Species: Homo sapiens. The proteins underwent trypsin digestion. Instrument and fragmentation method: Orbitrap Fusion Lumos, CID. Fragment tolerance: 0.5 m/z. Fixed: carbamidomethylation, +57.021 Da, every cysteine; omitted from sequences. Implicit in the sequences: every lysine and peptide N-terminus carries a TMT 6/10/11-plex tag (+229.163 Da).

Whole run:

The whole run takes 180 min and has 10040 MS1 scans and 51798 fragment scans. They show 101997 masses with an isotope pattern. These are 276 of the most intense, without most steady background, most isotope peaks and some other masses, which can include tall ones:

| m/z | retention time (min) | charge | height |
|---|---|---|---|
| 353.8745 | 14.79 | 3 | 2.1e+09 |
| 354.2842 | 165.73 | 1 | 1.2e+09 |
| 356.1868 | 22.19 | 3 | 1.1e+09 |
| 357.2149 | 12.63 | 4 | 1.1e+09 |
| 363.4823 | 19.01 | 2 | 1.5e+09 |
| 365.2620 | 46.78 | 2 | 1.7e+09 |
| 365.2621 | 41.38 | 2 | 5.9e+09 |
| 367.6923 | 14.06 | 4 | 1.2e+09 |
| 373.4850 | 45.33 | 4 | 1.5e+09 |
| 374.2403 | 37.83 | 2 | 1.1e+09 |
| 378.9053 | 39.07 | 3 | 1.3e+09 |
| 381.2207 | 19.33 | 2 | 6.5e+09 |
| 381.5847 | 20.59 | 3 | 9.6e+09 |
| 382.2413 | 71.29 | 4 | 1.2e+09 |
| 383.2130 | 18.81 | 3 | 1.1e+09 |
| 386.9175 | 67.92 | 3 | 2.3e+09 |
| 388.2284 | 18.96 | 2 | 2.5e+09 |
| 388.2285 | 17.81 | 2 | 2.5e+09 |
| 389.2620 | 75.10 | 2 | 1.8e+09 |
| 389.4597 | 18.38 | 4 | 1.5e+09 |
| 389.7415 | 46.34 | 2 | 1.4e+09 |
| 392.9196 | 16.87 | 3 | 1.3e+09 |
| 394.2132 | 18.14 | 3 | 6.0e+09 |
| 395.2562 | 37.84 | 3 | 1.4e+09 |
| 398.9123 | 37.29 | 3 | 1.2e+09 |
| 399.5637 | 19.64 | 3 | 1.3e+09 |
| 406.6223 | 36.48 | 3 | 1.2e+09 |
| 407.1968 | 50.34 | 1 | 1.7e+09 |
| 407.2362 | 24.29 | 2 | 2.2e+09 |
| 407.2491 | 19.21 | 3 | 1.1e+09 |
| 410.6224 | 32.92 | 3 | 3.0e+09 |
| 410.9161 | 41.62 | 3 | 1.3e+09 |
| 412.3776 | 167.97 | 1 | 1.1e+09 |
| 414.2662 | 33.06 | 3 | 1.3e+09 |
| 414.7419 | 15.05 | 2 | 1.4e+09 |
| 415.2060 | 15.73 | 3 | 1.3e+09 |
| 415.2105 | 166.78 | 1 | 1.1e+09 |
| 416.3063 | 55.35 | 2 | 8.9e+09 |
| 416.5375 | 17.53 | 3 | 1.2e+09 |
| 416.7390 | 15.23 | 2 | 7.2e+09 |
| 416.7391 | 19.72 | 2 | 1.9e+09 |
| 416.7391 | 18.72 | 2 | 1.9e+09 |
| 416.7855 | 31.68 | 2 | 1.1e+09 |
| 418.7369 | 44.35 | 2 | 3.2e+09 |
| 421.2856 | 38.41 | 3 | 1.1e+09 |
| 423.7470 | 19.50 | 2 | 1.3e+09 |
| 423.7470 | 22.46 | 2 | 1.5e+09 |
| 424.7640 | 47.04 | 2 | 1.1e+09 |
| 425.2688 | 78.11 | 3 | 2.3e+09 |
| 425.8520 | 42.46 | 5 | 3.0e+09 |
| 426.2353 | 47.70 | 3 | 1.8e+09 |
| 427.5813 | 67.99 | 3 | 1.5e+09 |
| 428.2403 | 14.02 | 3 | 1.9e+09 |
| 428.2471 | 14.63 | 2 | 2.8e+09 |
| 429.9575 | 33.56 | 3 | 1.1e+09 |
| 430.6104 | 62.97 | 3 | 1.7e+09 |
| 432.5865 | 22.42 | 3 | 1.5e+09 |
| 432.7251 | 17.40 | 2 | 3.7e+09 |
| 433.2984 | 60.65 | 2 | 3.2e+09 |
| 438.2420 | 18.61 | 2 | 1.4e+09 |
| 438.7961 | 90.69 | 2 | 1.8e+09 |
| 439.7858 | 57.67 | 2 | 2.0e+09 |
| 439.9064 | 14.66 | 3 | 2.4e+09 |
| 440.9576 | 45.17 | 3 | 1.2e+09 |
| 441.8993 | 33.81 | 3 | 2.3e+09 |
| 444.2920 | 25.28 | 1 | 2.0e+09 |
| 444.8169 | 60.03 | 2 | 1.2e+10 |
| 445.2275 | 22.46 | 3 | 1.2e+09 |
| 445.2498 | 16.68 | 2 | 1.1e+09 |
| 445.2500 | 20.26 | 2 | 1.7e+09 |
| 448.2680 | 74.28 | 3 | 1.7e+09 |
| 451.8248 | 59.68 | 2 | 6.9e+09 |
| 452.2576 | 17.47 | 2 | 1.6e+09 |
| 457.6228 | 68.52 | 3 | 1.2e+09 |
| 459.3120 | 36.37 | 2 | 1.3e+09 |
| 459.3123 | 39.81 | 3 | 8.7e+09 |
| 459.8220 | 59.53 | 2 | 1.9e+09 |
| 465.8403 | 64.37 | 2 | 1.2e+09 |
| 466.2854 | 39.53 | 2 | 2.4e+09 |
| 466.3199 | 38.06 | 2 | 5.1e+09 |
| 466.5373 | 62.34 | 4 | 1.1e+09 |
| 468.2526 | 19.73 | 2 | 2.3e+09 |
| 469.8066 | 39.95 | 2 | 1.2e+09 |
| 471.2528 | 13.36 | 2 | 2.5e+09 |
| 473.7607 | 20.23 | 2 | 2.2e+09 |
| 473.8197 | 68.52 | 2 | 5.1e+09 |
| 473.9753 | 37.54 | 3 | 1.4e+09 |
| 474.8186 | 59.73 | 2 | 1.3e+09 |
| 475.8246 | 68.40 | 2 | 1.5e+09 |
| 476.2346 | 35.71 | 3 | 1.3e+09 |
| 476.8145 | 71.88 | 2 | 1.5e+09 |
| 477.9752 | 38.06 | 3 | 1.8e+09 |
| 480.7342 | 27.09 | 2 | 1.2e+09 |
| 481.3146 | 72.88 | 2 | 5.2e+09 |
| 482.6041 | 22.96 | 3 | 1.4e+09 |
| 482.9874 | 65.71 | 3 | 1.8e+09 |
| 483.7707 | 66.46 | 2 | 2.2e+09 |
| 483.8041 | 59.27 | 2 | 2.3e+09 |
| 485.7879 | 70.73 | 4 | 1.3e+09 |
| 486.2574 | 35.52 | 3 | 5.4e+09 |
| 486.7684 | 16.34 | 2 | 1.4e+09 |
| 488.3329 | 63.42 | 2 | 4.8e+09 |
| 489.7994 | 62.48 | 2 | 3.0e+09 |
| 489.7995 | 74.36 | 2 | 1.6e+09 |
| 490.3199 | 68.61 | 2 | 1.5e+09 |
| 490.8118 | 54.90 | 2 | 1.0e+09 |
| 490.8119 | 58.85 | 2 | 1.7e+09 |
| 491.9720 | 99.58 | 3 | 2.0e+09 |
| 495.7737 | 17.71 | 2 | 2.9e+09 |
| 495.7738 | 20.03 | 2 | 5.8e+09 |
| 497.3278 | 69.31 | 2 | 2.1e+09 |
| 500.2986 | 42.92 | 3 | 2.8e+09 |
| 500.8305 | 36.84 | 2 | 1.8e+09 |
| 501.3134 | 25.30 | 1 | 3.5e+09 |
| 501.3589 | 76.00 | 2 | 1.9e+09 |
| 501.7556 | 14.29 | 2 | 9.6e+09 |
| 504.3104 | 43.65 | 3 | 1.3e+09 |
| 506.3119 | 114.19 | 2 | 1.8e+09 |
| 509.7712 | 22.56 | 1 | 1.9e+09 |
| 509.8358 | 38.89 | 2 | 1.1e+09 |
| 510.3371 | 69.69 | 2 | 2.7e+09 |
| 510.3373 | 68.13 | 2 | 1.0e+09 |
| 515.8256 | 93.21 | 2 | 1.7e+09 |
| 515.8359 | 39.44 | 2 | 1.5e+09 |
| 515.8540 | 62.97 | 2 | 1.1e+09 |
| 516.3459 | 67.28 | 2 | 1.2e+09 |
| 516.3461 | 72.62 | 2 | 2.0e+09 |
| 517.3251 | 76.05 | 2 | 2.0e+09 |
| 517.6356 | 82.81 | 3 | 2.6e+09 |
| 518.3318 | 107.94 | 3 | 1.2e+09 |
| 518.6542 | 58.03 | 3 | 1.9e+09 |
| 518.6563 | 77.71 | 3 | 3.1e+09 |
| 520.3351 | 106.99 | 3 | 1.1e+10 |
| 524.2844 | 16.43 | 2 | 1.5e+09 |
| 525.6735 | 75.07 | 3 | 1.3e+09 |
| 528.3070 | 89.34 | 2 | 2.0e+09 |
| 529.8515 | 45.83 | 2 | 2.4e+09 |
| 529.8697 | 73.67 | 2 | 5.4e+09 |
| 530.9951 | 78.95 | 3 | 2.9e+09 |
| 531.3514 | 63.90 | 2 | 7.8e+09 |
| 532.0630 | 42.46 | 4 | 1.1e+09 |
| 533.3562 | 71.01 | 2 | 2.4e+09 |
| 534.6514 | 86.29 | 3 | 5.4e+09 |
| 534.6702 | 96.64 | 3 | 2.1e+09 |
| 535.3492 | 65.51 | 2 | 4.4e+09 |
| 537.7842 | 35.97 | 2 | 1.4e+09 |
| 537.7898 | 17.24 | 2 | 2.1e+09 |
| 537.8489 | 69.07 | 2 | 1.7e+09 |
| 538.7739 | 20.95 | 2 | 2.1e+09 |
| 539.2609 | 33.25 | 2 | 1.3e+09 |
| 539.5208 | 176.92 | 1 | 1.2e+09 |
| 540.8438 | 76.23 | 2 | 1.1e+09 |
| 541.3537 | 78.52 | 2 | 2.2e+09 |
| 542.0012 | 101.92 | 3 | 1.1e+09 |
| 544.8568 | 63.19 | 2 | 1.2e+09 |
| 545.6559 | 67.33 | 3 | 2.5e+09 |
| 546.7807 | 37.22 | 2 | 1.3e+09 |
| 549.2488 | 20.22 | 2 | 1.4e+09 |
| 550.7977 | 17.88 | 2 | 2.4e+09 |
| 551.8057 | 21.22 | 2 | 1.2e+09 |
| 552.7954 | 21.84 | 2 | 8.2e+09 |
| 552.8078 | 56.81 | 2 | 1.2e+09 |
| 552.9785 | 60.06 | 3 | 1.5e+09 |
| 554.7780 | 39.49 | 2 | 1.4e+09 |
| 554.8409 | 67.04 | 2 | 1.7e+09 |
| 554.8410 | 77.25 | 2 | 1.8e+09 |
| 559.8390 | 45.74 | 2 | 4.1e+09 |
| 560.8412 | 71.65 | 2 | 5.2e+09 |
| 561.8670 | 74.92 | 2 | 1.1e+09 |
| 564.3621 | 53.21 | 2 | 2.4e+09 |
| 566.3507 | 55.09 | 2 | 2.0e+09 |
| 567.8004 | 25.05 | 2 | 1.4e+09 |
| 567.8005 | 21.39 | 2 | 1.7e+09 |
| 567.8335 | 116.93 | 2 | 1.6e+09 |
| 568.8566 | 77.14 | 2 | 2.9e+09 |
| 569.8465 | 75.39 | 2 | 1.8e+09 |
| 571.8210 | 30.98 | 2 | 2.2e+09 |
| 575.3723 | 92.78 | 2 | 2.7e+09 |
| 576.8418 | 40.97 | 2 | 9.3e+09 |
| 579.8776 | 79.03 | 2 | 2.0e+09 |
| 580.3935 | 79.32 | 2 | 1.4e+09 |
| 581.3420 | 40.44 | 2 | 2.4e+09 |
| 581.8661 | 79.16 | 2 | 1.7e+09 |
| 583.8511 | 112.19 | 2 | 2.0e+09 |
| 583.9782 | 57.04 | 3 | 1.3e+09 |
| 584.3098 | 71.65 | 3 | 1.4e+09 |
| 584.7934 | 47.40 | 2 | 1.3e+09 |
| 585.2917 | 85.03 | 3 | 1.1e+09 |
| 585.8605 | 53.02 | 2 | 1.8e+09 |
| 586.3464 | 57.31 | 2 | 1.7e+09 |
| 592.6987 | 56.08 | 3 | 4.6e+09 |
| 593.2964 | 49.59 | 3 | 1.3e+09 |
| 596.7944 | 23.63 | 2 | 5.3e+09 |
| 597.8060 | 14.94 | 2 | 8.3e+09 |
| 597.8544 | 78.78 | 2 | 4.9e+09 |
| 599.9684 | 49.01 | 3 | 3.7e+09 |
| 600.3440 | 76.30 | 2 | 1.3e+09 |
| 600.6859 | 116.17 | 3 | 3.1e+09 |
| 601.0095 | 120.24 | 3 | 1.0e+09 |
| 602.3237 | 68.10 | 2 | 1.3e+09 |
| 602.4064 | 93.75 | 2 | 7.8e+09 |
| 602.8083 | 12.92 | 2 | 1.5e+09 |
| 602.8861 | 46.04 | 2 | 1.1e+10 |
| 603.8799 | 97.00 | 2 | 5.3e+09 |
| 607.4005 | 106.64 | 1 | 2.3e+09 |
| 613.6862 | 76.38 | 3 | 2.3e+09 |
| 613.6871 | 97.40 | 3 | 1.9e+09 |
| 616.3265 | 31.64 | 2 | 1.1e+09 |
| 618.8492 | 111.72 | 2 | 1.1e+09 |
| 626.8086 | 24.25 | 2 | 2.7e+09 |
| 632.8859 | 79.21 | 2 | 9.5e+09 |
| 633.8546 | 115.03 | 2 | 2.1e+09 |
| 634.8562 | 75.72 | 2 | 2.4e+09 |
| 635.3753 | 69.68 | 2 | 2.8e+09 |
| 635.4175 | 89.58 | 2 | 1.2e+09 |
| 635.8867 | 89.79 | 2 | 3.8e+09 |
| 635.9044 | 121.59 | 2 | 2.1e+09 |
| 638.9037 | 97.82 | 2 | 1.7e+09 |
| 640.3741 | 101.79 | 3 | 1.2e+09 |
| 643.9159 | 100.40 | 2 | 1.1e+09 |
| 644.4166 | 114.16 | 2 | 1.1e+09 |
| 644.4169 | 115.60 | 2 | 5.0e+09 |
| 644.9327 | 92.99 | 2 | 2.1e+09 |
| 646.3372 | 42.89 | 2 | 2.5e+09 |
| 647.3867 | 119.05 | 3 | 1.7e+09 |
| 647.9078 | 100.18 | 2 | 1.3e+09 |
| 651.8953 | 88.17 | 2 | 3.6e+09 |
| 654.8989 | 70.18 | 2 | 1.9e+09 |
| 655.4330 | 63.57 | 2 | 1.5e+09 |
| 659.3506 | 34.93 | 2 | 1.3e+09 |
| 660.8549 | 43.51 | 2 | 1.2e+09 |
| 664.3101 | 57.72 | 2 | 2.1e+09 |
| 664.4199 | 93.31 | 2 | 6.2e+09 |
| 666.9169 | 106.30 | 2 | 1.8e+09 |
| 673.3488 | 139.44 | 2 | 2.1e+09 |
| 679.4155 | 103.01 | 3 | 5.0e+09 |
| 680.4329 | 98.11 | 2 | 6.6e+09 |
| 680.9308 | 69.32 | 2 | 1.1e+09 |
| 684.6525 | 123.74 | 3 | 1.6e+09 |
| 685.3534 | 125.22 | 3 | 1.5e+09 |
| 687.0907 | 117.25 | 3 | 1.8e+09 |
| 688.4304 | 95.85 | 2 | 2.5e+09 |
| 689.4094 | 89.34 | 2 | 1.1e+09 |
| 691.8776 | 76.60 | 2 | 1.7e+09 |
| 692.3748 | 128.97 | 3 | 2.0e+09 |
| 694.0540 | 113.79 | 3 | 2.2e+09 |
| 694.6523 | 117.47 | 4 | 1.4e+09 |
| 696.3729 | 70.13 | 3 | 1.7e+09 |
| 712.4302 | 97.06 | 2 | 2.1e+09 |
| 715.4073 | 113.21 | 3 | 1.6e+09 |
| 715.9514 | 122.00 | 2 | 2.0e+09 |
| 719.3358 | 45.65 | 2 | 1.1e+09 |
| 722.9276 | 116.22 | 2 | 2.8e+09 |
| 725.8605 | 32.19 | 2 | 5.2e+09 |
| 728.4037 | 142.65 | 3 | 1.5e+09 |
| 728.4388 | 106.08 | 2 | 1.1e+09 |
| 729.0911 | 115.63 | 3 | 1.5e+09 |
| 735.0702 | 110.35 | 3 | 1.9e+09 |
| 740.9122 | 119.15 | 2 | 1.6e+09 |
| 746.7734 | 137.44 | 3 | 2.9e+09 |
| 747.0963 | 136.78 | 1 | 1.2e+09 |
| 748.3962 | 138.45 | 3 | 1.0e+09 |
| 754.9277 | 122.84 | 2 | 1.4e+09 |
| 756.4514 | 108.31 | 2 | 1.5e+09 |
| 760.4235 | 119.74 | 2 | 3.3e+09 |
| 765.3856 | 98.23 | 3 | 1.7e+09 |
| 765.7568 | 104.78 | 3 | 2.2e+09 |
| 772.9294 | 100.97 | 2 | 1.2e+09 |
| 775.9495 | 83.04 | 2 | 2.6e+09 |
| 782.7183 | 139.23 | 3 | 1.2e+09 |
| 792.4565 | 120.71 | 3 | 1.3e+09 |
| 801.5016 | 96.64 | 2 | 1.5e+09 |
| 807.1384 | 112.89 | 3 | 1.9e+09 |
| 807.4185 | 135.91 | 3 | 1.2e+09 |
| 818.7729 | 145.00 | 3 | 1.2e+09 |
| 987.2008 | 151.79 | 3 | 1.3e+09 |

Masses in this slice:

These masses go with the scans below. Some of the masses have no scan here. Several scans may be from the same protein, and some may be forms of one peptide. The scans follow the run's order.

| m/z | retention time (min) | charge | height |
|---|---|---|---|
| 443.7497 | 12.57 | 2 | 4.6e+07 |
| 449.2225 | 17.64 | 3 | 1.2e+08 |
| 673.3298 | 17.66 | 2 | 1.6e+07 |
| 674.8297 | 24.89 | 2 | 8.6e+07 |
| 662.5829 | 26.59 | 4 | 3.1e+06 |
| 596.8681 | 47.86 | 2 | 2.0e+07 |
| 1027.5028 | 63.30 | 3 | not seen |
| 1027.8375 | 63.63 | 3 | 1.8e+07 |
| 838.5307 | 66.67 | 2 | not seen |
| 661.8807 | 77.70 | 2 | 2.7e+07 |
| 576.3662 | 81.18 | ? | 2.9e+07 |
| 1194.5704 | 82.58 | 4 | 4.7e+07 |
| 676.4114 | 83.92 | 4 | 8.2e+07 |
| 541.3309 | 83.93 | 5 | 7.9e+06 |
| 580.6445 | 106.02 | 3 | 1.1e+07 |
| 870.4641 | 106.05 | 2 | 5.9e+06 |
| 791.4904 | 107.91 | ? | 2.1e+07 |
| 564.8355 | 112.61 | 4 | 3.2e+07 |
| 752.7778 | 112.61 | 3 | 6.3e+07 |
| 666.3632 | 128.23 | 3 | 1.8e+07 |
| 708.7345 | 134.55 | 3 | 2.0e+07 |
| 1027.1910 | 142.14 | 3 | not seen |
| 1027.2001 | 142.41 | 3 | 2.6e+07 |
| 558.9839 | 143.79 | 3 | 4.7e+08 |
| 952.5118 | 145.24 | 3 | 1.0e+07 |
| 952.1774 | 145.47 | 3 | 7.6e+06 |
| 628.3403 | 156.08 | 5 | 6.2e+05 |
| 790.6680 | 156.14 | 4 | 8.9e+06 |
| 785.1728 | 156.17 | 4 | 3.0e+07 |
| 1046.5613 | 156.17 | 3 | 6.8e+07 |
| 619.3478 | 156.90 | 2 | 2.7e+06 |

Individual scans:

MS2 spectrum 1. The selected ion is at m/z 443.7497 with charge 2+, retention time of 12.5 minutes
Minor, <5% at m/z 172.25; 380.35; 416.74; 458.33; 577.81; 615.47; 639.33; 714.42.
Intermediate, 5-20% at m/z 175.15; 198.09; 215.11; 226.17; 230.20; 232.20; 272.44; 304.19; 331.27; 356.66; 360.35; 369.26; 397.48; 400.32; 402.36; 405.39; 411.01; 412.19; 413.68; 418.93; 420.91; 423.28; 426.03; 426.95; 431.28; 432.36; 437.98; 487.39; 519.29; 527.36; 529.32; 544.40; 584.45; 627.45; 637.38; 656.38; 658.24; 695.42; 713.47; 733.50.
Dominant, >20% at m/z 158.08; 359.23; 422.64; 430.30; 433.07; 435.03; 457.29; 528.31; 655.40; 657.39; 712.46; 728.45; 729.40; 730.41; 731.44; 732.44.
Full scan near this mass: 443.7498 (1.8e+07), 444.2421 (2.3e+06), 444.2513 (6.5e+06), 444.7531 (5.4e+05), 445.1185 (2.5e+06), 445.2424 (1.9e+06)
Top hit: EAGAPGR
Probability: 0.70
Next best: EAGPAGR (confidence 0.15)
From: Pleckstrin homology domain-containing family A member 4 (PLEKHA4, Q9H4M7), if the peptide is right
Annotated peaks (first sequence):
430.30 b2
435.03 p-H2O²⁺
655.40 b5
528.31 y6
359.23 b1
712.46 b6
457.29 y5
158.08 y1-NH3
175.15 y1
331.27 a1
215.11 y2-NH3
713.47 b6 isotope
487.39 b3
529.32 y6 isotope
232.20 y2
431.28 b2 isotope
656.38 b5 isotope
402.36 a2
360.35 b1 isotope
400.32 y4
637.38 b5-H2O
458.33 y5 isotope

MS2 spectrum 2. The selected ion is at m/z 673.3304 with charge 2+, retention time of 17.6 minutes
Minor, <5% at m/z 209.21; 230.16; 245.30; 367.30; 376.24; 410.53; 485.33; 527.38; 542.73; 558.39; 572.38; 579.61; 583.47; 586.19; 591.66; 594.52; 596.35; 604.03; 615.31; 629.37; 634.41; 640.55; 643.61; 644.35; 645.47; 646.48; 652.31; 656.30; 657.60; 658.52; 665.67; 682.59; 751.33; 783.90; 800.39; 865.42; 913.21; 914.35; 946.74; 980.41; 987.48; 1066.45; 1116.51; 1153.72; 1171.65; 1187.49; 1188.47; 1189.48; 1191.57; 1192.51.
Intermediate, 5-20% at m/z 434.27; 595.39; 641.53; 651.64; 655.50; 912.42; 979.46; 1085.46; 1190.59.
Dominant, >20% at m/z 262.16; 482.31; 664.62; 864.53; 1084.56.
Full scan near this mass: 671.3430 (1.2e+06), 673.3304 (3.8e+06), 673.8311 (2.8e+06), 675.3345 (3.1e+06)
Top hit: HDLSTEGDSR
Probability: 0.99
From: Protein AHNAK2 (AHNAK2, Q8IVF2)
Annotated peaks:
1084.56 b8
262.16 y2
664.62 p-H2O²⁺
864.53 y8
482.31 b2
1085.46 b8 isotope
912.42 b6
595.39 b3
434.27 y4
979.46 y9
367.30 b1
1171.65 b9
751.33 y7
596.35 b3 isotope
1066.45 b8-H2O
865.42 y8 isotope
1153.72 b9-H2O
980.41 y9 isotope

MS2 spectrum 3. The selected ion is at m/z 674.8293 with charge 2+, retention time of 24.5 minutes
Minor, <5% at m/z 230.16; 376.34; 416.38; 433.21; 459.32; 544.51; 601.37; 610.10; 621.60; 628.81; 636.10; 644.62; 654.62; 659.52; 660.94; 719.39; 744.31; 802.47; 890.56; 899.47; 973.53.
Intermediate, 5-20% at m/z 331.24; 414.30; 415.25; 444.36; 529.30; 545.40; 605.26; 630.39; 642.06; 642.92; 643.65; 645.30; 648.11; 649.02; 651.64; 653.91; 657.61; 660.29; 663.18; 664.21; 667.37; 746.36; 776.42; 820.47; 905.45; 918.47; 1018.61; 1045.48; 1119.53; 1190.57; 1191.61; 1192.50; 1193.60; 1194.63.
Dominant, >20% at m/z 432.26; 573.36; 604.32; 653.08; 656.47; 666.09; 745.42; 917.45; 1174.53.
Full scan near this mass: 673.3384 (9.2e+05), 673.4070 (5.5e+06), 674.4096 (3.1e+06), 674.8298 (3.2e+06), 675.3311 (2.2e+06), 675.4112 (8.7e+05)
Top hit: TLEGDGDQER
Probability: 0.99
From: Protein AHNAK2 (AHNAK2, Q8IVF2)
Annotated peaks:
745.42 b5
917.45 b7
604.32 y5
666.09 p-H2O²⁺
432.26 y3
573.36 b3
1174.53 b9
545.40 a3
776.42 y7
1018.61 y9
444.36 b2
746.36 b5 isotope
1045.48 b8
331.24 b1
630.39 b4
414.30 y3-H2O
905.45 y8
605.26 y5 isotope
918.47 b7 isotope
529.30 y4-H2O
899.47 b7-H2O
802.47 b6
719.39 y6
433.21 y3 isotope

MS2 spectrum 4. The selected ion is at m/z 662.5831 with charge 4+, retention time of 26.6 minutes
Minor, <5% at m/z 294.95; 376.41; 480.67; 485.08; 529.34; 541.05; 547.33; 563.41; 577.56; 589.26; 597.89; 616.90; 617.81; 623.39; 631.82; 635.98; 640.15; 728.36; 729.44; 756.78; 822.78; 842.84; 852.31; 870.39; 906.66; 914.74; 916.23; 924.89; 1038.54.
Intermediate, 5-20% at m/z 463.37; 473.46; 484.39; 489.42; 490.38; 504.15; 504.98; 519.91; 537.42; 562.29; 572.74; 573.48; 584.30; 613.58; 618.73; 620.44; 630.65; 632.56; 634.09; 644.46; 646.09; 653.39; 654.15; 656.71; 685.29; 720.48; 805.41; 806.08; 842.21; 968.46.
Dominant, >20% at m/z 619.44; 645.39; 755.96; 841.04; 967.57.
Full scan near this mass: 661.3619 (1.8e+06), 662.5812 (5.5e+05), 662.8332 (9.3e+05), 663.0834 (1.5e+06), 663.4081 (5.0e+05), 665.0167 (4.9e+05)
Top hit: ERQPDGTPGGSGAAVAPAAGQGSHSR
Probability: 0.90
From: Polypeptide N-acetylgalactosaminyltransferase 10 (GALNT10, Q86SR1)
Annotated peaks:
755.96 b14²⁺
841.04 b16²⁺
967.57 y10
484.39 y10²⁺
805.41 b15²⁺
653.39 y6-H2O
519.91 y11²⁺
656.71 b11²⁺
720.48 b13²⁺
968.46 y10 isotope
728.36 y7
1038.54 y11
870.39 y9

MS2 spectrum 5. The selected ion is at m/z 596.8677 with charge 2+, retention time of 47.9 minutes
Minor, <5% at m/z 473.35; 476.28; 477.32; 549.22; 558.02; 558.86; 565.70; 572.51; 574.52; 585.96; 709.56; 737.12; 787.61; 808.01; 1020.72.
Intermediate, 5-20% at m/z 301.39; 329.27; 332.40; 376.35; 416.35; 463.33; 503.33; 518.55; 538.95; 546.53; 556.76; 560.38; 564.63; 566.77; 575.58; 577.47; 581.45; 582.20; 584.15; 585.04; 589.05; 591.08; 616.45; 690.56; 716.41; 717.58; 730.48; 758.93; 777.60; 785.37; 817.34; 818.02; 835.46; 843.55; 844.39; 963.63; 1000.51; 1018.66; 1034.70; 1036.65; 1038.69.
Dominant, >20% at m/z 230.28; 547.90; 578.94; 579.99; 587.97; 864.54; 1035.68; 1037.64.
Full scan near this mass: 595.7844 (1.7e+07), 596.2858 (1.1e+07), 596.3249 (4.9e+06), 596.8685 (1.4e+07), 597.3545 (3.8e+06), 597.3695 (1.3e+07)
Top hit: VSSLNSK
Probability: 0.99
From: ATP-dependent DNA helicase Q5 (RECQL5, O94762) (or a close relative)
Annotated peaks:
587.97 p-H2O²⁺
864.54 y6
777.60 y5
577.47 y3
301.39 a1
329.27 b1
416.35 b2
503.33 b3
463.33 y2
690.56 y4
376.35 y1
730.48 b5
616.45 b4
560.38 y3-NH3

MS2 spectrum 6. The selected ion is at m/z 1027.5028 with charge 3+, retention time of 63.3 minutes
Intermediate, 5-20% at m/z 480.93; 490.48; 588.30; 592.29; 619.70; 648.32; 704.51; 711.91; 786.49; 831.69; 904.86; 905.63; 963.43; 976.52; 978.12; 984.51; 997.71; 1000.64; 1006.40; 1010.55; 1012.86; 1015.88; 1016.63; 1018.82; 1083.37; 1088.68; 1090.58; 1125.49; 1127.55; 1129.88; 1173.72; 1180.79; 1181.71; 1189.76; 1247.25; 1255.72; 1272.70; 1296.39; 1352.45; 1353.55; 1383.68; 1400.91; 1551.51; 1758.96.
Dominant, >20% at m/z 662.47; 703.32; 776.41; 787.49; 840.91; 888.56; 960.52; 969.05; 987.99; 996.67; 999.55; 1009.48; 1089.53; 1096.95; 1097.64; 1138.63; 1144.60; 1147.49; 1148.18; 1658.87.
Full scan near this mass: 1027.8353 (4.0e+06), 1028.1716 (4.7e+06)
Top hit: MQVDQEEPHVEEQQQQTPAENK
Probability: 0.99
From: Heat shock 70 kDa protein 4 (HSPA4, P34932)
Annotated peaks:
787.49 y5
1089.53 b7
996.67 y15²⁺
1096.95 b16²⁺
1138.63 b17-H2O²⁺
1147.49 b17²⁺
969.05 b14²⁺
888.56 y6
703.32 b4
776.41 b11²⁺
840.91 b12²⁺
987.99 y15-NH3²⁺ or y15-H2O²⁺
999.55 y7-NH3
960.52 b6
662.47 b9²⁺
1658.87 y12
1144.60 y8
1125.49 y17²⁺
1127.55 y8-NH3
490.48 y2
711.91 b10²⁺
904.86 b13²⁺
1180.79 y18-H2O²⁺
1400.91 y10
1353.55 b21²⁺
1016.63 y7
1272.70 y9
1296.39 b20²⁺
1090.58 b7 isotope
1383.68 y10-NH3
1189.76 y18²⁺
1000.64 y7-NH3 isotope
1247.25 y19²⁺
480.93 b6²⁺
1255.72 y9-NH3
588.30 b3
704.51 b4 isotope

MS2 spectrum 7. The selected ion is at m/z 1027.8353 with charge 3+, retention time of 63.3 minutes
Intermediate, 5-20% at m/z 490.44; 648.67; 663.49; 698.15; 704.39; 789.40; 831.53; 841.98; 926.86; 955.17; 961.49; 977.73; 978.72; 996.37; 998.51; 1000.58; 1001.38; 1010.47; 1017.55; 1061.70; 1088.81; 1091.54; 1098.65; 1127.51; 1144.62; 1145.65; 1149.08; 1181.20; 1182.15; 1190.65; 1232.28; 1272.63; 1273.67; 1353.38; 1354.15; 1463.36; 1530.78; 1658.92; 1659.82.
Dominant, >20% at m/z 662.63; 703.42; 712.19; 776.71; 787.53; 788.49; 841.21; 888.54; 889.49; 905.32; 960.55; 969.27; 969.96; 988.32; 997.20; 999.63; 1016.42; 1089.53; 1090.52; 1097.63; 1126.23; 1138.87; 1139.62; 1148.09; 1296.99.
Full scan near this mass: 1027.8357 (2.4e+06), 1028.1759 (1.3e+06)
Against scan 6, this peptide measures about 1.00 Da heavier. Shared peaks include that scan's b13²⁺, b14²⁺, y2, y5, y6, y7, y8 and y9.
Top hit: MQVDQEEPHVEEQ[Deamidated]QQQTPAENK
Probability: 0.55
Next best: MQVDQEEPHVEEQQ[Deamidated]QQTPAENK (confidence 0.30)
From: Heat shock 70 kDa protein 4 (HSPA4, P34932), if the peptide is right
Annotated peaks (first sequence):
1148.09 b17²⁺
787.53 y5
1097.63 b16²⁺
997.20 y15²⁺
1016.42 y7
1089.53 b7
1090.52 b7 isotope
788.49 y5 isotope
905.32 b13²⁺
969.27 b14²⁺
703.42 b4
888.54 y6
1296.99 b20²⁺ or y20²⁺
776.71 b11²⁺
662.63 b9²⁺
1126.23 y17²⁺
841.21 b12²⁺
889.49 y6 isotope
999.63 y7-NH3
960.55 b6
1181.20 y18-H2O²⁺
1144.62 y8
961.49 b6 isotope
998.51 y7-H2O
490.44 y2
704.39 b4 isotope
1659.82 y12
1017.55 y7 isotope
1232.28 b19²⁺
1530.78 y11
1145.65 y8 isotope
1061.70 y16²⁺
1000.58 y7-NH3 isotope
1272.63 y9
831.53 b5

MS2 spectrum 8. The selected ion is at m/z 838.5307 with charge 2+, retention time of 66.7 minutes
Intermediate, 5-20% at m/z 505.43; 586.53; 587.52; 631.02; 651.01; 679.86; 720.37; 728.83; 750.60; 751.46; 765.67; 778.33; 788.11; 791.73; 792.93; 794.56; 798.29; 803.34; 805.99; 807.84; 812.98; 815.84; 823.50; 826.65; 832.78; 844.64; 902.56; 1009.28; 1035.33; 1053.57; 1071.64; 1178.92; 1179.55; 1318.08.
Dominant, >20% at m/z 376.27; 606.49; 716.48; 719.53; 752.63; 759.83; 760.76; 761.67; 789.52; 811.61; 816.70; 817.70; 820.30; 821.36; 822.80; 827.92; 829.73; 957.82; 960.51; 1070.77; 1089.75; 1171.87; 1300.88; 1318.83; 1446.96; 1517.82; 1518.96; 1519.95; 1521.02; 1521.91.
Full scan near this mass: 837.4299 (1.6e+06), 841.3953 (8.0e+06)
Top hit: KEQILTEK
Probability: 0.99
From: Protein AHNAK2 (AHNAK2, Q8IVF2)
Annotated peaks:
829.73 p-H2O²⁺
816.70 a3
1300.88 b7
957.82 b4
376.27 y1
1171.87 b6
1089.75 y7
1070.77 b5
719.53 y4
716.48 b2
606.49 y3
505.43 y2
587.52 b1
1071.64 b5 isotope
720.37 y4 isotope
844.64 b3
826.65 b3-H2O
651.01 b7²⁺

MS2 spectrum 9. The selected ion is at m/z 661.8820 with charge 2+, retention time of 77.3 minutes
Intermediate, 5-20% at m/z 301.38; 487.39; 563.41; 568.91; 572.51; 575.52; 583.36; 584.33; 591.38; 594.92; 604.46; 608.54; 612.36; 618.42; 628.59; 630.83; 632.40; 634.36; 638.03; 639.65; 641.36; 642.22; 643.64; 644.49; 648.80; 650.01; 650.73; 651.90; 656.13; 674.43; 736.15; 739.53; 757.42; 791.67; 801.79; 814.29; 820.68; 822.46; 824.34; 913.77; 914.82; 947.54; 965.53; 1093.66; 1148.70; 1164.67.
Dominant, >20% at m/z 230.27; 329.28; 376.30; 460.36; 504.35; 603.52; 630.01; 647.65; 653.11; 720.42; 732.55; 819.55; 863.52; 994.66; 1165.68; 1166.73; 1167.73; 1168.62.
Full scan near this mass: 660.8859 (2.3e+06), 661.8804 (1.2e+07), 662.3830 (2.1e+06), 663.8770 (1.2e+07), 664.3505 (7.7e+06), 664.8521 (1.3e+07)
Top hit: VMMEVQK
Probability: 0.99
From: Mediator of RNA polymerase II transcription subunit 7 (MED7, O43513)
Annotated peaks:
653.11 p-H2O²⁺
994.66 y6
720.42 b4
603.52 y3
819.55 b5
504.35 y2
863.52 y5
329.28 b1
376.30 y1
732.55 y4
460.36 b2
301.38 a1
591.38 b3
947.54 b6
487.39 y2-NH3
820.68 b5 isotope
604.46 y3 isotope
563.41 a3

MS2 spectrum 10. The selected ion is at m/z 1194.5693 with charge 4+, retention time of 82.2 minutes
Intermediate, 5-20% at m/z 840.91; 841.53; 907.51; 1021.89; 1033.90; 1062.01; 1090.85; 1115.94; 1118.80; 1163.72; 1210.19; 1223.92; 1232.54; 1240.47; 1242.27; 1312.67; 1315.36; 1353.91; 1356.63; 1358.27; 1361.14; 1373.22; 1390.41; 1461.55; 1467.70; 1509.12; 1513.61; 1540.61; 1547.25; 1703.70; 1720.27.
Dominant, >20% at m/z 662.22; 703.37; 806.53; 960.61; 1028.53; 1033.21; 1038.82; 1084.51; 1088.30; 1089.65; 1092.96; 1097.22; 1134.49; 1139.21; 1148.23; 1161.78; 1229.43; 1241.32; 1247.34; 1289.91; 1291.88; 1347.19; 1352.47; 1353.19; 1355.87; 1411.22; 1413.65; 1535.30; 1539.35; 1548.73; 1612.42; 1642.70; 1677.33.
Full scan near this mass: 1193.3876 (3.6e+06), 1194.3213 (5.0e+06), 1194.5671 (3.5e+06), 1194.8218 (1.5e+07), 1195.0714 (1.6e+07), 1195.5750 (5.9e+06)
Top hit: MQVDQEEPHVEEQQQQTPAENKAESEEMETSQAGSK selected as M+1
Probability: 0.75
From: Heat shock 70 kDa protein 4 (HSPA4, P34932), if the peptide is right
Annotated peaks:
1241.32 y19²⁺
1612.42 y25²⁺
1089.65 b7
1353.19 b21²⁺
1097.22 b16²⁺
1229.43 y29³⁺
1289.91 b29³⁺
960.61 b6
1355.87 y21²⁺
1033.21 b15²⁺
1291.88 y20²⁺
662.22 b9²⁺
703.37 b4
806.53 y6
840.91 b12²⁺
907.51 y7
1090.85 b7 isotope
1358.27 y32³⁺

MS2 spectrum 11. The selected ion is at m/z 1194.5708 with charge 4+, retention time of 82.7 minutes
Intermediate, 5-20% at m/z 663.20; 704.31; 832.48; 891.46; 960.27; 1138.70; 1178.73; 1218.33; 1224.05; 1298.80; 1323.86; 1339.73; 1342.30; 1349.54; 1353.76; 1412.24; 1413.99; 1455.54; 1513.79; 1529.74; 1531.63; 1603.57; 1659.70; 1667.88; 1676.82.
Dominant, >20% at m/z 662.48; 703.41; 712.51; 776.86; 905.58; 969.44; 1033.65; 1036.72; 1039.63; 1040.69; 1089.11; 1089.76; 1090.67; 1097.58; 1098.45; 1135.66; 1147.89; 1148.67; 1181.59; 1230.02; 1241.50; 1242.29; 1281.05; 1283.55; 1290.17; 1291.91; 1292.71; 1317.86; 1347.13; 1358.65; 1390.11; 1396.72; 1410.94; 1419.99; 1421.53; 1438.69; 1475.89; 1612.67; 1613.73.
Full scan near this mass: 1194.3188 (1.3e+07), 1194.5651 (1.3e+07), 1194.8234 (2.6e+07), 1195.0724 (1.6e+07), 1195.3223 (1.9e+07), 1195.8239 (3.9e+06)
Top hit: MQ[Deamidated]VDQEEPHVEEQQQQTPAENKAESEEMETSQAGSK
Probability: 0.40
Next best: MQVDQ[Deamidated]EEPHVEEQQQQTPAENKAESEEMETSQAGSK (confidence 0.35)
From: Heat shock 70 kDa protein 4 (HSPA4, P34932), if the peptide is right
Annotated peaks (first sequence):
1241.50 y19²⁺
1419.99 y22²⁺
1090.67 b7
1097.58 b16²⁺
1147.89 b17²⁺
1396.72 y33³⁺
1033.65 b15²⁺
1438.69 b34³⁺
969.44 b14²⁺
776.86 b11²⁺
1612.67 y25²⁺
1036.72 y8
905.58 b13²⁺
1291.91 y20²⁺
712.51 b10²⁺
1676.82 y26²⁺
832.48 b5
1353.76 b21²⁺

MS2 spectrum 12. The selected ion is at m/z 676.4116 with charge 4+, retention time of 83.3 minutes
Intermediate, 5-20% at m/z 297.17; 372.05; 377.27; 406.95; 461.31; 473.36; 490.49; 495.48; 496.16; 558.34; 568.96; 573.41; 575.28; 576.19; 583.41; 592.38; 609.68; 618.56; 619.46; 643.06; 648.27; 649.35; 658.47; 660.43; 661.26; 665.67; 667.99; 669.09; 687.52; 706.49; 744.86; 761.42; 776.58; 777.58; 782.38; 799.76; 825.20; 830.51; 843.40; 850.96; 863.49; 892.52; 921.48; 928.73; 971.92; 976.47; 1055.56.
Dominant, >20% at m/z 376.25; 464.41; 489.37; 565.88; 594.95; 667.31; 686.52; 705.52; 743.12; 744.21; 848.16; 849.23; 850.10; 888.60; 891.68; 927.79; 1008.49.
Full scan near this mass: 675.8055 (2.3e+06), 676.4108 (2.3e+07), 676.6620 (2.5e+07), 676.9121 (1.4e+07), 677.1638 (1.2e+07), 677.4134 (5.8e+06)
Top hit: ELTSTCSPIISKPKPK
Probability: 0.99
From: Heat shock 70 kDa protein 4 (HSPA4, P34932)
Annotated peaks:
848.16 y9²⁺
565.88 y9³⁺
891.68 y10²⁺
743.12 y7²⁺
686.52 y6²⁺
464.41 y4²⁺
888.60 b12²⁺
594.95 y10³⁺
376.25 y1
1008.49 b7
927.79 y4
648.27 y11³⁺
799.76 y8²⁺
473.36 y2
643.06 y5²⁺
782.38 y15³⁺
660.43 b4
830.51 y3
761.42 b5
971.92 y11²⁺
573.41 b3
921.48 b6
928.73 y4 isotope
461.31 b6²⁺

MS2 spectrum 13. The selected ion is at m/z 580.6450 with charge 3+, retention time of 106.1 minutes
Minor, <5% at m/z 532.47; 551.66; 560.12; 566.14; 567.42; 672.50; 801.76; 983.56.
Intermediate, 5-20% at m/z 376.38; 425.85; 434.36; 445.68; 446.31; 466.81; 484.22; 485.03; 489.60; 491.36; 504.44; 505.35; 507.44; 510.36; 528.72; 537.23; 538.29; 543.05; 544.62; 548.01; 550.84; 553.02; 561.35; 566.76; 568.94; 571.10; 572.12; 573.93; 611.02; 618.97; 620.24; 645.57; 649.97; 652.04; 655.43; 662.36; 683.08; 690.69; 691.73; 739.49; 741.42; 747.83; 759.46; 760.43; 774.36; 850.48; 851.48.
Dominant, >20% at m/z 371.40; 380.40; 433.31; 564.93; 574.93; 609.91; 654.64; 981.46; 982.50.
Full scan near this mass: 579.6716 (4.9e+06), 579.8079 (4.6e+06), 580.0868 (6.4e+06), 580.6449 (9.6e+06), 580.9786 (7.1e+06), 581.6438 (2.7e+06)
Top hit: DVFVCMPTGAGK
Probability: 0.99
From: ATP-dependent DNA helicase Q5 (RECQL5, O94762)
Annotated peaks:
574.93 p-H2O³⁺
654.64 b10²⁺
380.40 y6²⁺
433.31 y2
981.46 b6
609.91 b9-H2O²⁺
371.40 y6-H2O²⁺
982.50 b6 isotope
759.46 y6
491.36 b6²⁺
376.38 y1
445.68 y7²⁺
683.08 b11²⁺
618.97 b9²⁺
561.35 y4
504.44 y3
850.48 b5
434.36 y2 isotope
760.43 y6 isotope
741.42 y6-H2O

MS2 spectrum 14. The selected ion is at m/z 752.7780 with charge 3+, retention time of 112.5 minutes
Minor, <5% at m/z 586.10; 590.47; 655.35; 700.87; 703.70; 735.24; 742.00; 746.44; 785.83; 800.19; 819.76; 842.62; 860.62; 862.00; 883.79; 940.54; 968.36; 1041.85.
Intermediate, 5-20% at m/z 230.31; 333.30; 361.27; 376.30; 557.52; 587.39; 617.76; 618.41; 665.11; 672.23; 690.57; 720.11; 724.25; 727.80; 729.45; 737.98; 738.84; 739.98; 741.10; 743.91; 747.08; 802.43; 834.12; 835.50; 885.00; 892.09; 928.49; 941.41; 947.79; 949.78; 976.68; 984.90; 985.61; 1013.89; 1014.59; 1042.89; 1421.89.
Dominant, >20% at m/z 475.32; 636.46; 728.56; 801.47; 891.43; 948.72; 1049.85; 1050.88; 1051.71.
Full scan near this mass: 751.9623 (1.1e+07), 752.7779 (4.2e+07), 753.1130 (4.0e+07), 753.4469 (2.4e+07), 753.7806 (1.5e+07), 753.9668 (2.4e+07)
Top hit: MPEVDLKGPQIDVK
Probability: 0.99
From: Protein AHNAK2 (AHNAK2, Q8IVF2)
Annotated peaks:
948.72 y13²⁺
728.56 y9²⁺
801.47 b5
891.43 b12²⁺
475.32 y2
636.46 b7²⁺
361.27 b1
985.61 y7
665.11 b8²⁺
835.50 y11²⁺
333.30 a1
834.12 b11²⁺
376.30 y1
587.39 b3
928.49 y6
802.43 b5 isotope
672.23 y8²⁺
590.47 y3

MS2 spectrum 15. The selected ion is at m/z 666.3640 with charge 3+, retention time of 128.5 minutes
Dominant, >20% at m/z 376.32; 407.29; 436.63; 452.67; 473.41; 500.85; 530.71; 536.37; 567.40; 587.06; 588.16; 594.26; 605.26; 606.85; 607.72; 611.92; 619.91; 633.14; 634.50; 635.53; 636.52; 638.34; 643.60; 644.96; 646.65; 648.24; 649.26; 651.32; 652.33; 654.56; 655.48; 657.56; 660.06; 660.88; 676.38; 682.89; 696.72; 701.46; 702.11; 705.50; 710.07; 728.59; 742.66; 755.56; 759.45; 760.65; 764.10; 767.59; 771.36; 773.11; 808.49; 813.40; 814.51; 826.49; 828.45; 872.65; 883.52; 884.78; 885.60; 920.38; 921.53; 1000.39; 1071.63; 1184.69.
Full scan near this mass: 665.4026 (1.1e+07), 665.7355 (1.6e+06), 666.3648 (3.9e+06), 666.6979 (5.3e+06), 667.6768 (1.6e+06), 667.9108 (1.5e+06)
Top hit: SLLSEIQALHAQMNGR
Probability: 0.99
From: A-kinase anchor protein 9 (AKAP9, Q99996)
Annotated peaks:
813.40 y7
759.45 b5
676.38 y6
536.37 b8²⁺
605.26 y5
760.65 b5 isotope
1184.69 b9
1071.63 b8
619.91 y11²⁺
883.52 b14²⁺
500.85 b7²⁺
814.51 y7 isotope
696.72 b11²⁺
826.49 b13²⁺

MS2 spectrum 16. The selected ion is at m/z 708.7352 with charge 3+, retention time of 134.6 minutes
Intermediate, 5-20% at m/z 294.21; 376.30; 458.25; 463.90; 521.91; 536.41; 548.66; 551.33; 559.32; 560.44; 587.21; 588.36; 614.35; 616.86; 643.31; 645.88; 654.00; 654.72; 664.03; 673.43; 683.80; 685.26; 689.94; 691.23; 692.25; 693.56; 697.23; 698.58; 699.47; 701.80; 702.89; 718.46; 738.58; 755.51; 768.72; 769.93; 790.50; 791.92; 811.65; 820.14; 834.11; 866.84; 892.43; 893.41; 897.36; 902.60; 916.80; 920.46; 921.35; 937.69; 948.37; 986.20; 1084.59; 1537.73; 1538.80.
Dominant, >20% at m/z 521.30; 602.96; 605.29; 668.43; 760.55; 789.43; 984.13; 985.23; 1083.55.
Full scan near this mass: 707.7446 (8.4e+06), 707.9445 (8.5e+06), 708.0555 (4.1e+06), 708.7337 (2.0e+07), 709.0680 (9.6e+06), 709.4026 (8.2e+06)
Top hit: KPLEDYMALFPSVR
Probability: 0.99
From: Polypeptide N-acetylgalactosaminyltransferase 10 (GALNT10, Q86SR1)
Annotated peaks:
521.30 b5²⁺
602.96 b6²⁺
668.43 b7²⁺
760.55 b9²⁺
1083.55 y9
605.29 y5
789.43 y7
834.11 b10²⁺
463.90 b4²⁺
920.46 y8
718.46 y6
458.25 y4
587.21 y5-H2O or b1
1084.59 y9 isotope
294.21 b1²⁺
790.50 y7 isotope
1537.73 y13
702.89 p-H2O³⁺
1538.80 y13 isotope
559.32 a1
921.35 y8 isotope

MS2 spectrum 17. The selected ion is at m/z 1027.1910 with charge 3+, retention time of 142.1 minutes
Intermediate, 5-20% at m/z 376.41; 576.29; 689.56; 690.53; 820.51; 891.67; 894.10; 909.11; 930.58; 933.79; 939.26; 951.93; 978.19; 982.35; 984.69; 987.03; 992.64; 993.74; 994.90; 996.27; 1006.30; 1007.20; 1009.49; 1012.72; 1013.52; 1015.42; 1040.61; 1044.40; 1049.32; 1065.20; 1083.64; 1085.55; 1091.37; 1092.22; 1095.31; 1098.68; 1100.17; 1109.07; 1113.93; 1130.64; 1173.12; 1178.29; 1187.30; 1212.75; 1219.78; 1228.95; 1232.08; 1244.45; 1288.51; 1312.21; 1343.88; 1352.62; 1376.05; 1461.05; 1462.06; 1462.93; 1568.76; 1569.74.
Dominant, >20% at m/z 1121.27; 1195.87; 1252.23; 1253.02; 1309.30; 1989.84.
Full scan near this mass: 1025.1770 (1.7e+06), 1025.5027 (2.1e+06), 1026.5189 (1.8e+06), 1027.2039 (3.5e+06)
Top hit: VTYMEEERN[Deamidated]FTTEQVTAMLLSK
Probability: 0.75
Next best: VTYMEEERNFTTEQ[Deamidated]VTAMLLSK (confidence 0.10)
From: Heat shock 70 kDa protein 4 (HSPA4, P34932)
Annotated peaks (first sequence):
1309.30 b20²⁺
1252.23 b19²⁺
1195.87 b18²⁺
1376.05 y21²⁺
1130.64 b17²⁺
1095.31 b16²⁺
994.90 b14²⁺
891.67 y6
576.29 y3
1352.62 b21²⁺
1083.64 a7
1219.78 y9
992.64 y7
1113.93 y17²⁺
376.41 y1
689.56 y4
1040.61 y16-H2O²⁺
982.35 b6
1187.30 b18-H2O²⁺
820.51 y5
1343.88 b21-H2O²⁺
1044.40 b15²⁺
1244.45 y19²⁺

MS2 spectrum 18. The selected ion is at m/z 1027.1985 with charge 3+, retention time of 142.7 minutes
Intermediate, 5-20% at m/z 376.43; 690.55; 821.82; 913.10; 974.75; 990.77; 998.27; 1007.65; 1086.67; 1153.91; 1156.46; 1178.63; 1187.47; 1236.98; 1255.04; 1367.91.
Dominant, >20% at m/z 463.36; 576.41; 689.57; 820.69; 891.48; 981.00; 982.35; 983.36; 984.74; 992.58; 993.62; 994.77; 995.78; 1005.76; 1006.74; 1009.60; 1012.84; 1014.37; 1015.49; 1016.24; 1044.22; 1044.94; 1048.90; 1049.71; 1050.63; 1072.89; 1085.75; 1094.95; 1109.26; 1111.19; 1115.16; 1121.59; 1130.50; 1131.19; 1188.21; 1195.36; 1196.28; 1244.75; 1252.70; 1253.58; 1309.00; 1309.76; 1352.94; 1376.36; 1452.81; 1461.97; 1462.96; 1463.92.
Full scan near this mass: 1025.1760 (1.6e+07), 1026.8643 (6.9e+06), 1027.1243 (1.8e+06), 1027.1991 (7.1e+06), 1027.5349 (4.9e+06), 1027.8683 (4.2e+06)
Top hit: VTYMEEERN[Deamidated]FTTEQVTAMLLSK
Probability: 0.45
Next best: VTYMEEER[Deamidated]NFTTEQVTAMLLSK (confidence 0.30); VTYMEEERNFTTEQ[Deamidated]VTAMLLSK (confidence 0.20)
From: Heat shock 70 kDa protein 4 (HSPA4, P34932)
Annotated peaks (first sequence):
1196.28 b18²⁺
1252.70 b19²⁺
1376.36 y21²⁺
994.77 b14²⁺
1121.59 b17-H2O²⁺
1049.71 y16²⁺
982.35 b6
1094.95 b16²⁺
1130.50 b17²⁺
1352.94 b21²⁺
689.57 y4
983.36 b6 isotope
992.58 y7
576.41 y3
463.36 y2
1044.94 b15²⁺
891.48 y6
993.62 y7 isotope
1178.63 y18²⁺
376.43 y1
690.55 y4 isotope

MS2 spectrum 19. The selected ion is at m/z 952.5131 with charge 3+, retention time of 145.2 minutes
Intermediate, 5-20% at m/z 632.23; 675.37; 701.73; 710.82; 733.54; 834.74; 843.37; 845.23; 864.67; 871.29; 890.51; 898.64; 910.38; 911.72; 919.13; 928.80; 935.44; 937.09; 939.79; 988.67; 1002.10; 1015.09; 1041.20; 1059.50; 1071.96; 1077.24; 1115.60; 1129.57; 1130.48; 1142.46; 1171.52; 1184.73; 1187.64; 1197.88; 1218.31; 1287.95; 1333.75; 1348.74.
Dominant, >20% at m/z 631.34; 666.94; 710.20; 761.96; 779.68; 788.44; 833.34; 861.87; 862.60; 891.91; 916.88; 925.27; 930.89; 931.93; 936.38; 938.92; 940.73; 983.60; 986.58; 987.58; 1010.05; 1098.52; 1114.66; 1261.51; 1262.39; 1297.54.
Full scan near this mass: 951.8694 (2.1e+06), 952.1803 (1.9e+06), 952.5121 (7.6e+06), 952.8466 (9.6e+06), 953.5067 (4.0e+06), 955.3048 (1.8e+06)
Top hit: ILYITPEMAASSSFQPTLNSLVSR selected as M+1
Probability: 0.90
From: ATP-dependent DNA helicase Q5 (RECQL5, O94762)
Annotated peaks:
986.58 y9
987.58 y9 isotope
1297.54 b22²⁺
1114.66 y10
788.44 y7
833.34 b5 or y16²⁺
1261.51 y11 or b9
983.60 b16²⁺
761.96 y14²⁺
1059.50 b7
1348.74 y12
898.64 y17²⁺
1115.60 y10 isotope
675.37 y6

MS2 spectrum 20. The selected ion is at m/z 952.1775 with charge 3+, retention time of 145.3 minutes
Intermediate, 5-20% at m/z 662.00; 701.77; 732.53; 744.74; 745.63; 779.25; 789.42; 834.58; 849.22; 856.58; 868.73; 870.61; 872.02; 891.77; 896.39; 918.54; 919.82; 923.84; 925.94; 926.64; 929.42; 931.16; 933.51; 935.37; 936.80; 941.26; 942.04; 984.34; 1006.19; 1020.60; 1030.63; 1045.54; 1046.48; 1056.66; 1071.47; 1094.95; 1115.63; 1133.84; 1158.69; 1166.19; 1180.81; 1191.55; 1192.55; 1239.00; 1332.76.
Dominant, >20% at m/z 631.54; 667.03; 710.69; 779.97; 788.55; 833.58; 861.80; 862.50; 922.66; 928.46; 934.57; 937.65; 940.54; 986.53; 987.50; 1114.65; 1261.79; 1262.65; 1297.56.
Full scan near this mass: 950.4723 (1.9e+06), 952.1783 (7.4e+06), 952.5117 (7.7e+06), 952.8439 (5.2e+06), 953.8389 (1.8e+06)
Top hit: ILYITPEMAASSSFQPTLNSLVSR
Probability: 0.90
From: ATP-dependent DNA helicase Q5 (RECQL5, O94762)
Annotated peaks:
986.53 y9
987.50 y9 isotope
1114.65 y10
631.54 y11²⁺ or b9²⁺
788.55 y7
833.58 b5
1261.79 b9 or y11
732.53 b4
1115.63 y10 isotope
834.58 b5 isotope
1332.76 b10
789.42 y7 isotope

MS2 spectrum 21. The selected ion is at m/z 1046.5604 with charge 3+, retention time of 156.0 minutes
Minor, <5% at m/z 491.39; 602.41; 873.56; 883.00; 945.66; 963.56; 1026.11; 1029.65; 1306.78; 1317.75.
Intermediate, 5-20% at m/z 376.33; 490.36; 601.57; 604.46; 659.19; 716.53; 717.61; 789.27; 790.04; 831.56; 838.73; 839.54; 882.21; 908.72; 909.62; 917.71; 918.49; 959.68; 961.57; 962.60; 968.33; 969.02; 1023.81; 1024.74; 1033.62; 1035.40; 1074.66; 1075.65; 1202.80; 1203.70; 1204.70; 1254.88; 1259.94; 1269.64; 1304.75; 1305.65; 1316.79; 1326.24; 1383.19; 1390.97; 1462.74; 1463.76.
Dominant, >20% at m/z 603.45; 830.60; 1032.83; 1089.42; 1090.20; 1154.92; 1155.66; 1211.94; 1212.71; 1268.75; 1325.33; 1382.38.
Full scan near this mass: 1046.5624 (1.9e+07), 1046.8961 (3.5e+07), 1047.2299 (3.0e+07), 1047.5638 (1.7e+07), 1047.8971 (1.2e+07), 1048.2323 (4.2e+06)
Top hit: RLFAQLAGDDMEVSATELMNILNK
Probability: 0.99
From: Calpain small subunit 1 (CAPNS1, P04632)
Annotated peaks:
1089.42 b18²⁺
1032.83 b17²⁺
1211.94 b20²⁺
603.45 y3
1154.92 b19²⁺
830.60 y5
961.57 y6
659.19 b10²⁺
838.73 b13²⁺
789.27 b12²⁺
490.36 y2
601.57 b9²⁺
968.33 b16²⁺
917.71 b15²⁺
962.60 y6 isotope
831.56 y5 isotope
604.46 y3 isotope
908.72 b15-H2O²⁺
1074.66 y7
1316.79 b10
716.53 y4
1203.70 y8
1023.81 b17-H2O²⁺
1204.70 y8 isotope
882.21 b14²⁺
1304.75 y9
1305.65 y9 isotope
969.02 y15²⁺
1462.74 y11
376.33 y1
1317.75 b10 isotope
1029.65 b7
491.39 y2 isotope

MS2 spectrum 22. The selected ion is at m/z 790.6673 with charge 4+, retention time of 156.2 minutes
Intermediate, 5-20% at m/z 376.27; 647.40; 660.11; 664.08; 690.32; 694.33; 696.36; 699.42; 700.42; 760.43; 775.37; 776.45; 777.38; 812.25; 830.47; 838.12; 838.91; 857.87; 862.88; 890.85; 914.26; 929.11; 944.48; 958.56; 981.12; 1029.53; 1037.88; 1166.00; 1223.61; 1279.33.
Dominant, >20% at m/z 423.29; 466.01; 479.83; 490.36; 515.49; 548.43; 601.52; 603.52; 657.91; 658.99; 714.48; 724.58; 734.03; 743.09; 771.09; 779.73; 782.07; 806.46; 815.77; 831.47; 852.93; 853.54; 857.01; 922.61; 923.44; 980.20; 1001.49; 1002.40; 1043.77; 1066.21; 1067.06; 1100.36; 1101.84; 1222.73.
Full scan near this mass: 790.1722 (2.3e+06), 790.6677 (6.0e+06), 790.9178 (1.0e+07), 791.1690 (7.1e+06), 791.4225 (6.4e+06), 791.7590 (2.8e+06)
Compared with scan 21, this peptide measures about 21.98 Da heavier. Shared peaks include scan 21's b7, b9²⁺, b10²⁺, y1, y2, y3 and y5. Moved by the same mass, divided by the ion's charge: scan 21's b17²⁺ to 1043.77, b18²⁺ to 1100.36, b19²⁺ to 1166.00, y15²⁺ to 980.20.
Top hit: RLFAQLAGDDMEVSATELMNILNK + a sodium ion in place of a proton (+21.982 Da) (site open)
Probability: 0.90
From: Calpain small subunit 1 (CAPNS1, P04632)
Annotated peaks:
658.99 b10²⁺
1066.21 y17²⁺
601.52 b9²⁺
980.20 y15²⁺
743.09 y11²⁺
922.61 y14²⁺
603.52 y3
515.49 b7²⁺
490.36 y2
857.01 y13²⁺
1100.36 b18²⁺
479.83 b6²⁺
724.58 b11²⁺
1101.84 y18²⁺
1043.77 b17²⁺
423.29 b5²⁺
830.47 y5
1037.88 y16²⁺
944.48 y6-NH3
1279.33 b21²⁺
376.27 y1
1029.53 b7
664.08 y9²⁺
1166.00 b19²⁺
958.56 b6

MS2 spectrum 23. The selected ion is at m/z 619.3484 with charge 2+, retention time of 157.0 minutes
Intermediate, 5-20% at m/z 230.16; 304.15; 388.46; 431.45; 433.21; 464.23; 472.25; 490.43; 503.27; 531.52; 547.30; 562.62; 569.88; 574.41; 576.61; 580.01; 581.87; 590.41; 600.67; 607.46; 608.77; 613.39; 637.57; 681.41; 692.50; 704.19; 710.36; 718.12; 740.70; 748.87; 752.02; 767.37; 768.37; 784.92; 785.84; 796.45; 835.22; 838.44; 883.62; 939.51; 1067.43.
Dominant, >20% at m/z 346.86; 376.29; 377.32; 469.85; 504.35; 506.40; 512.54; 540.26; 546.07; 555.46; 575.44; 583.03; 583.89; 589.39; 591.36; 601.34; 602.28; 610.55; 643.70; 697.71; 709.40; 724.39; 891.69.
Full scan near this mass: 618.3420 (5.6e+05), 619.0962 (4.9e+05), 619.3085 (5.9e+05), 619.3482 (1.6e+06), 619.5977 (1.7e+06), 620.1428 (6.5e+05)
Top hit: no reliable match

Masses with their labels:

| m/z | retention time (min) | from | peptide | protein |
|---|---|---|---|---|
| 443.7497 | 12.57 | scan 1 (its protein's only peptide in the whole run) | EAGAPGR (uncertain) | PLEKHA4, if the peptide is right (rests on one peptide) |
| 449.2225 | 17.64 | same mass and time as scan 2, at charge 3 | HDLSTEGDSR | AHNAK2 |
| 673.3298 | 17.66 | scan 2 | HDLSTEGDSR | AHNAK2 |
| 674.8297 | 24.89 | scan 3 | TLEGDGDQER | AHNAK2 |
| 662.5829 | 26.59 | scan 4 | ERQPDGTPGGSGAAVAPAAGQGSHSR | GALNT10 |
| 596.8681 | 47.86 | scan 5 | VSSLNSK | RECQL5 (or a close relative) |
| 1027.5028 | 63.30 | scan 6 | MQVDQEEPHVEEQQQQTPAENK | HSPA4 |
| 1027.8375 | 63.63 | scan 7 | MQVDQEEPHVEEQ[Deamidated]QQQTPAENK (uncertain) | HSPA4, if the peptide is right |
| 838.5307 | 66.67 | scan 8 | KEQILTEK | AHNAK2 |
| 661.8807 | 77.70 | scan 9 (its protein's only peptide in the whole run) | VMMEVQK | MED7 (rests on one peptide) |
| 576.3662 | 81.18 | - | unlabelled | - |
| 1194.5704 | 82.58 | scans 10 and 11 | MQVDQEEPHVEEQQQQTPAENKAESEEMETSQAGSK selected as M+1 (uncertain) | HSPA4, if the peptide is right |
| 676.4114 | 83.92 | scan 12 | ELTSTCSPIISKPKPK | HSPA4 |
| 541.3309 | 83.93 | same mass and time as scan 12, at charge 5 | ELTSTCSPIISKPKPK | HSPA4 |
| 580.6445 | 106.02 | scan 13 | DVFVCMPTGAGK | RECQL5 |
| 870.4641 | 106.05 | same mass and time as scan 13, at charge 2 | DVFVCMPTGAGK | RECQL5 |
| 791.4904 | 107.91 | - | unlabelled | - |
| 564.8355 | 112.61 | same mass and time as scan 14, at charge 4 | MPEVDLKGPQIDVK | AHNAK2 |
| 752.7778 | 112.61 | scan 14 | MPEVDLKGPQIDVK | AHNAK2 |
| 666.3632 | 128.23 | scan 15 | SLLSEIQALHAQMNGR | AKAP9 |
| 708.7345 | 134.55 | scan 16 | KPLEDYMALFPSVR | GALNT10 |
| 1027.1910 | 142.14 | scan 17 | VTYMEEERN[Deamidated]FTTEQVTAMLLSK (site uncertain) | HSPA4 |
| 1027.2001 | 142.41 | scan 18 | VTYMEEERN[Deamidated]FTTEQVTAMLLSK (site uncertain) | HSPA4 |
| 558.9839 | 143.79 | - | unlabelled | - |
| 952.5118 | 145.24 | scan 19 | ILYITPEMAASSSFQPTLNSLVSR selected as M+1 | RECQL5 |
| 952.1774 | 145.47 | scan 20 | ILYITPEMAASSSFQPTLNSLVSR | RECQL5 |
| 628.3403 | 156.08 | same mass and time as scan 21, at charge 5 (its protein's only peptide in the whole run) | RLFAQLAGDDMEVSATELMNILNK | CAPNS1 (rests on one peptide) |
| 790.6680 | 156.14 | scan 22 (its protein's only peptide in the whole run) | RLFAQLAGDDMEVSATELMNILNK and a sodium ion in place of a proton (+21.982 Da), position not fixed by the fragments | CAPNS1 (rests on one peptide) |
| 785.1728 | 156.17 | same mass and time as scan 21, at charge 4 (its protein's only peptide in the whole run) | RLFAQLAGDDMEVSATELMNILNK | CAPNS1 (rests on one peptide) |
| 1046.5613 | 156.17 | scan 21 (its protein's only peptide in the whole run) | RLFAQLAGDDMEVSATELMNILNK | CAPNS1 (rests on one peptide) |
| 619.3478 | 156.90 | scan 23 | unlabelled | - |

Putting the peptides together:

- Scans 2, 3, 8 and 14: 4 peptides of Protein AHNAK2 (AHNAK2, Q8IVF2). These scans cover residues 232-241, 659-666, 2741-2754 and 5125-5134 of its 5795 residues.
- Scans 4 and 16: 2 peptides of Polypeptide N-acetylgalactosaminyltransferase 10 (GALNT10, Q86SR1). These scans cover residues 33-58 and 194-207 of its 603 residues.
- Scans 5, 13, 19 and 20: 3 peptides of ATP-dependent DNA helicase Q5 (RECQL5, O94762). These scans cover residues 47-58, 97-103 and 125-148 of its 991 residues. 1 of the peptides could also come from a close relative.
- Scans 6, 12, 17 and 18: 3 peptides of Heat shock 70 kDa protein 4 (HSPA4, P34932). These scans cover residues 103-124, 522-543 and 774-789 of its 840 residues. Scans 7, 10 and 11 may belong here too.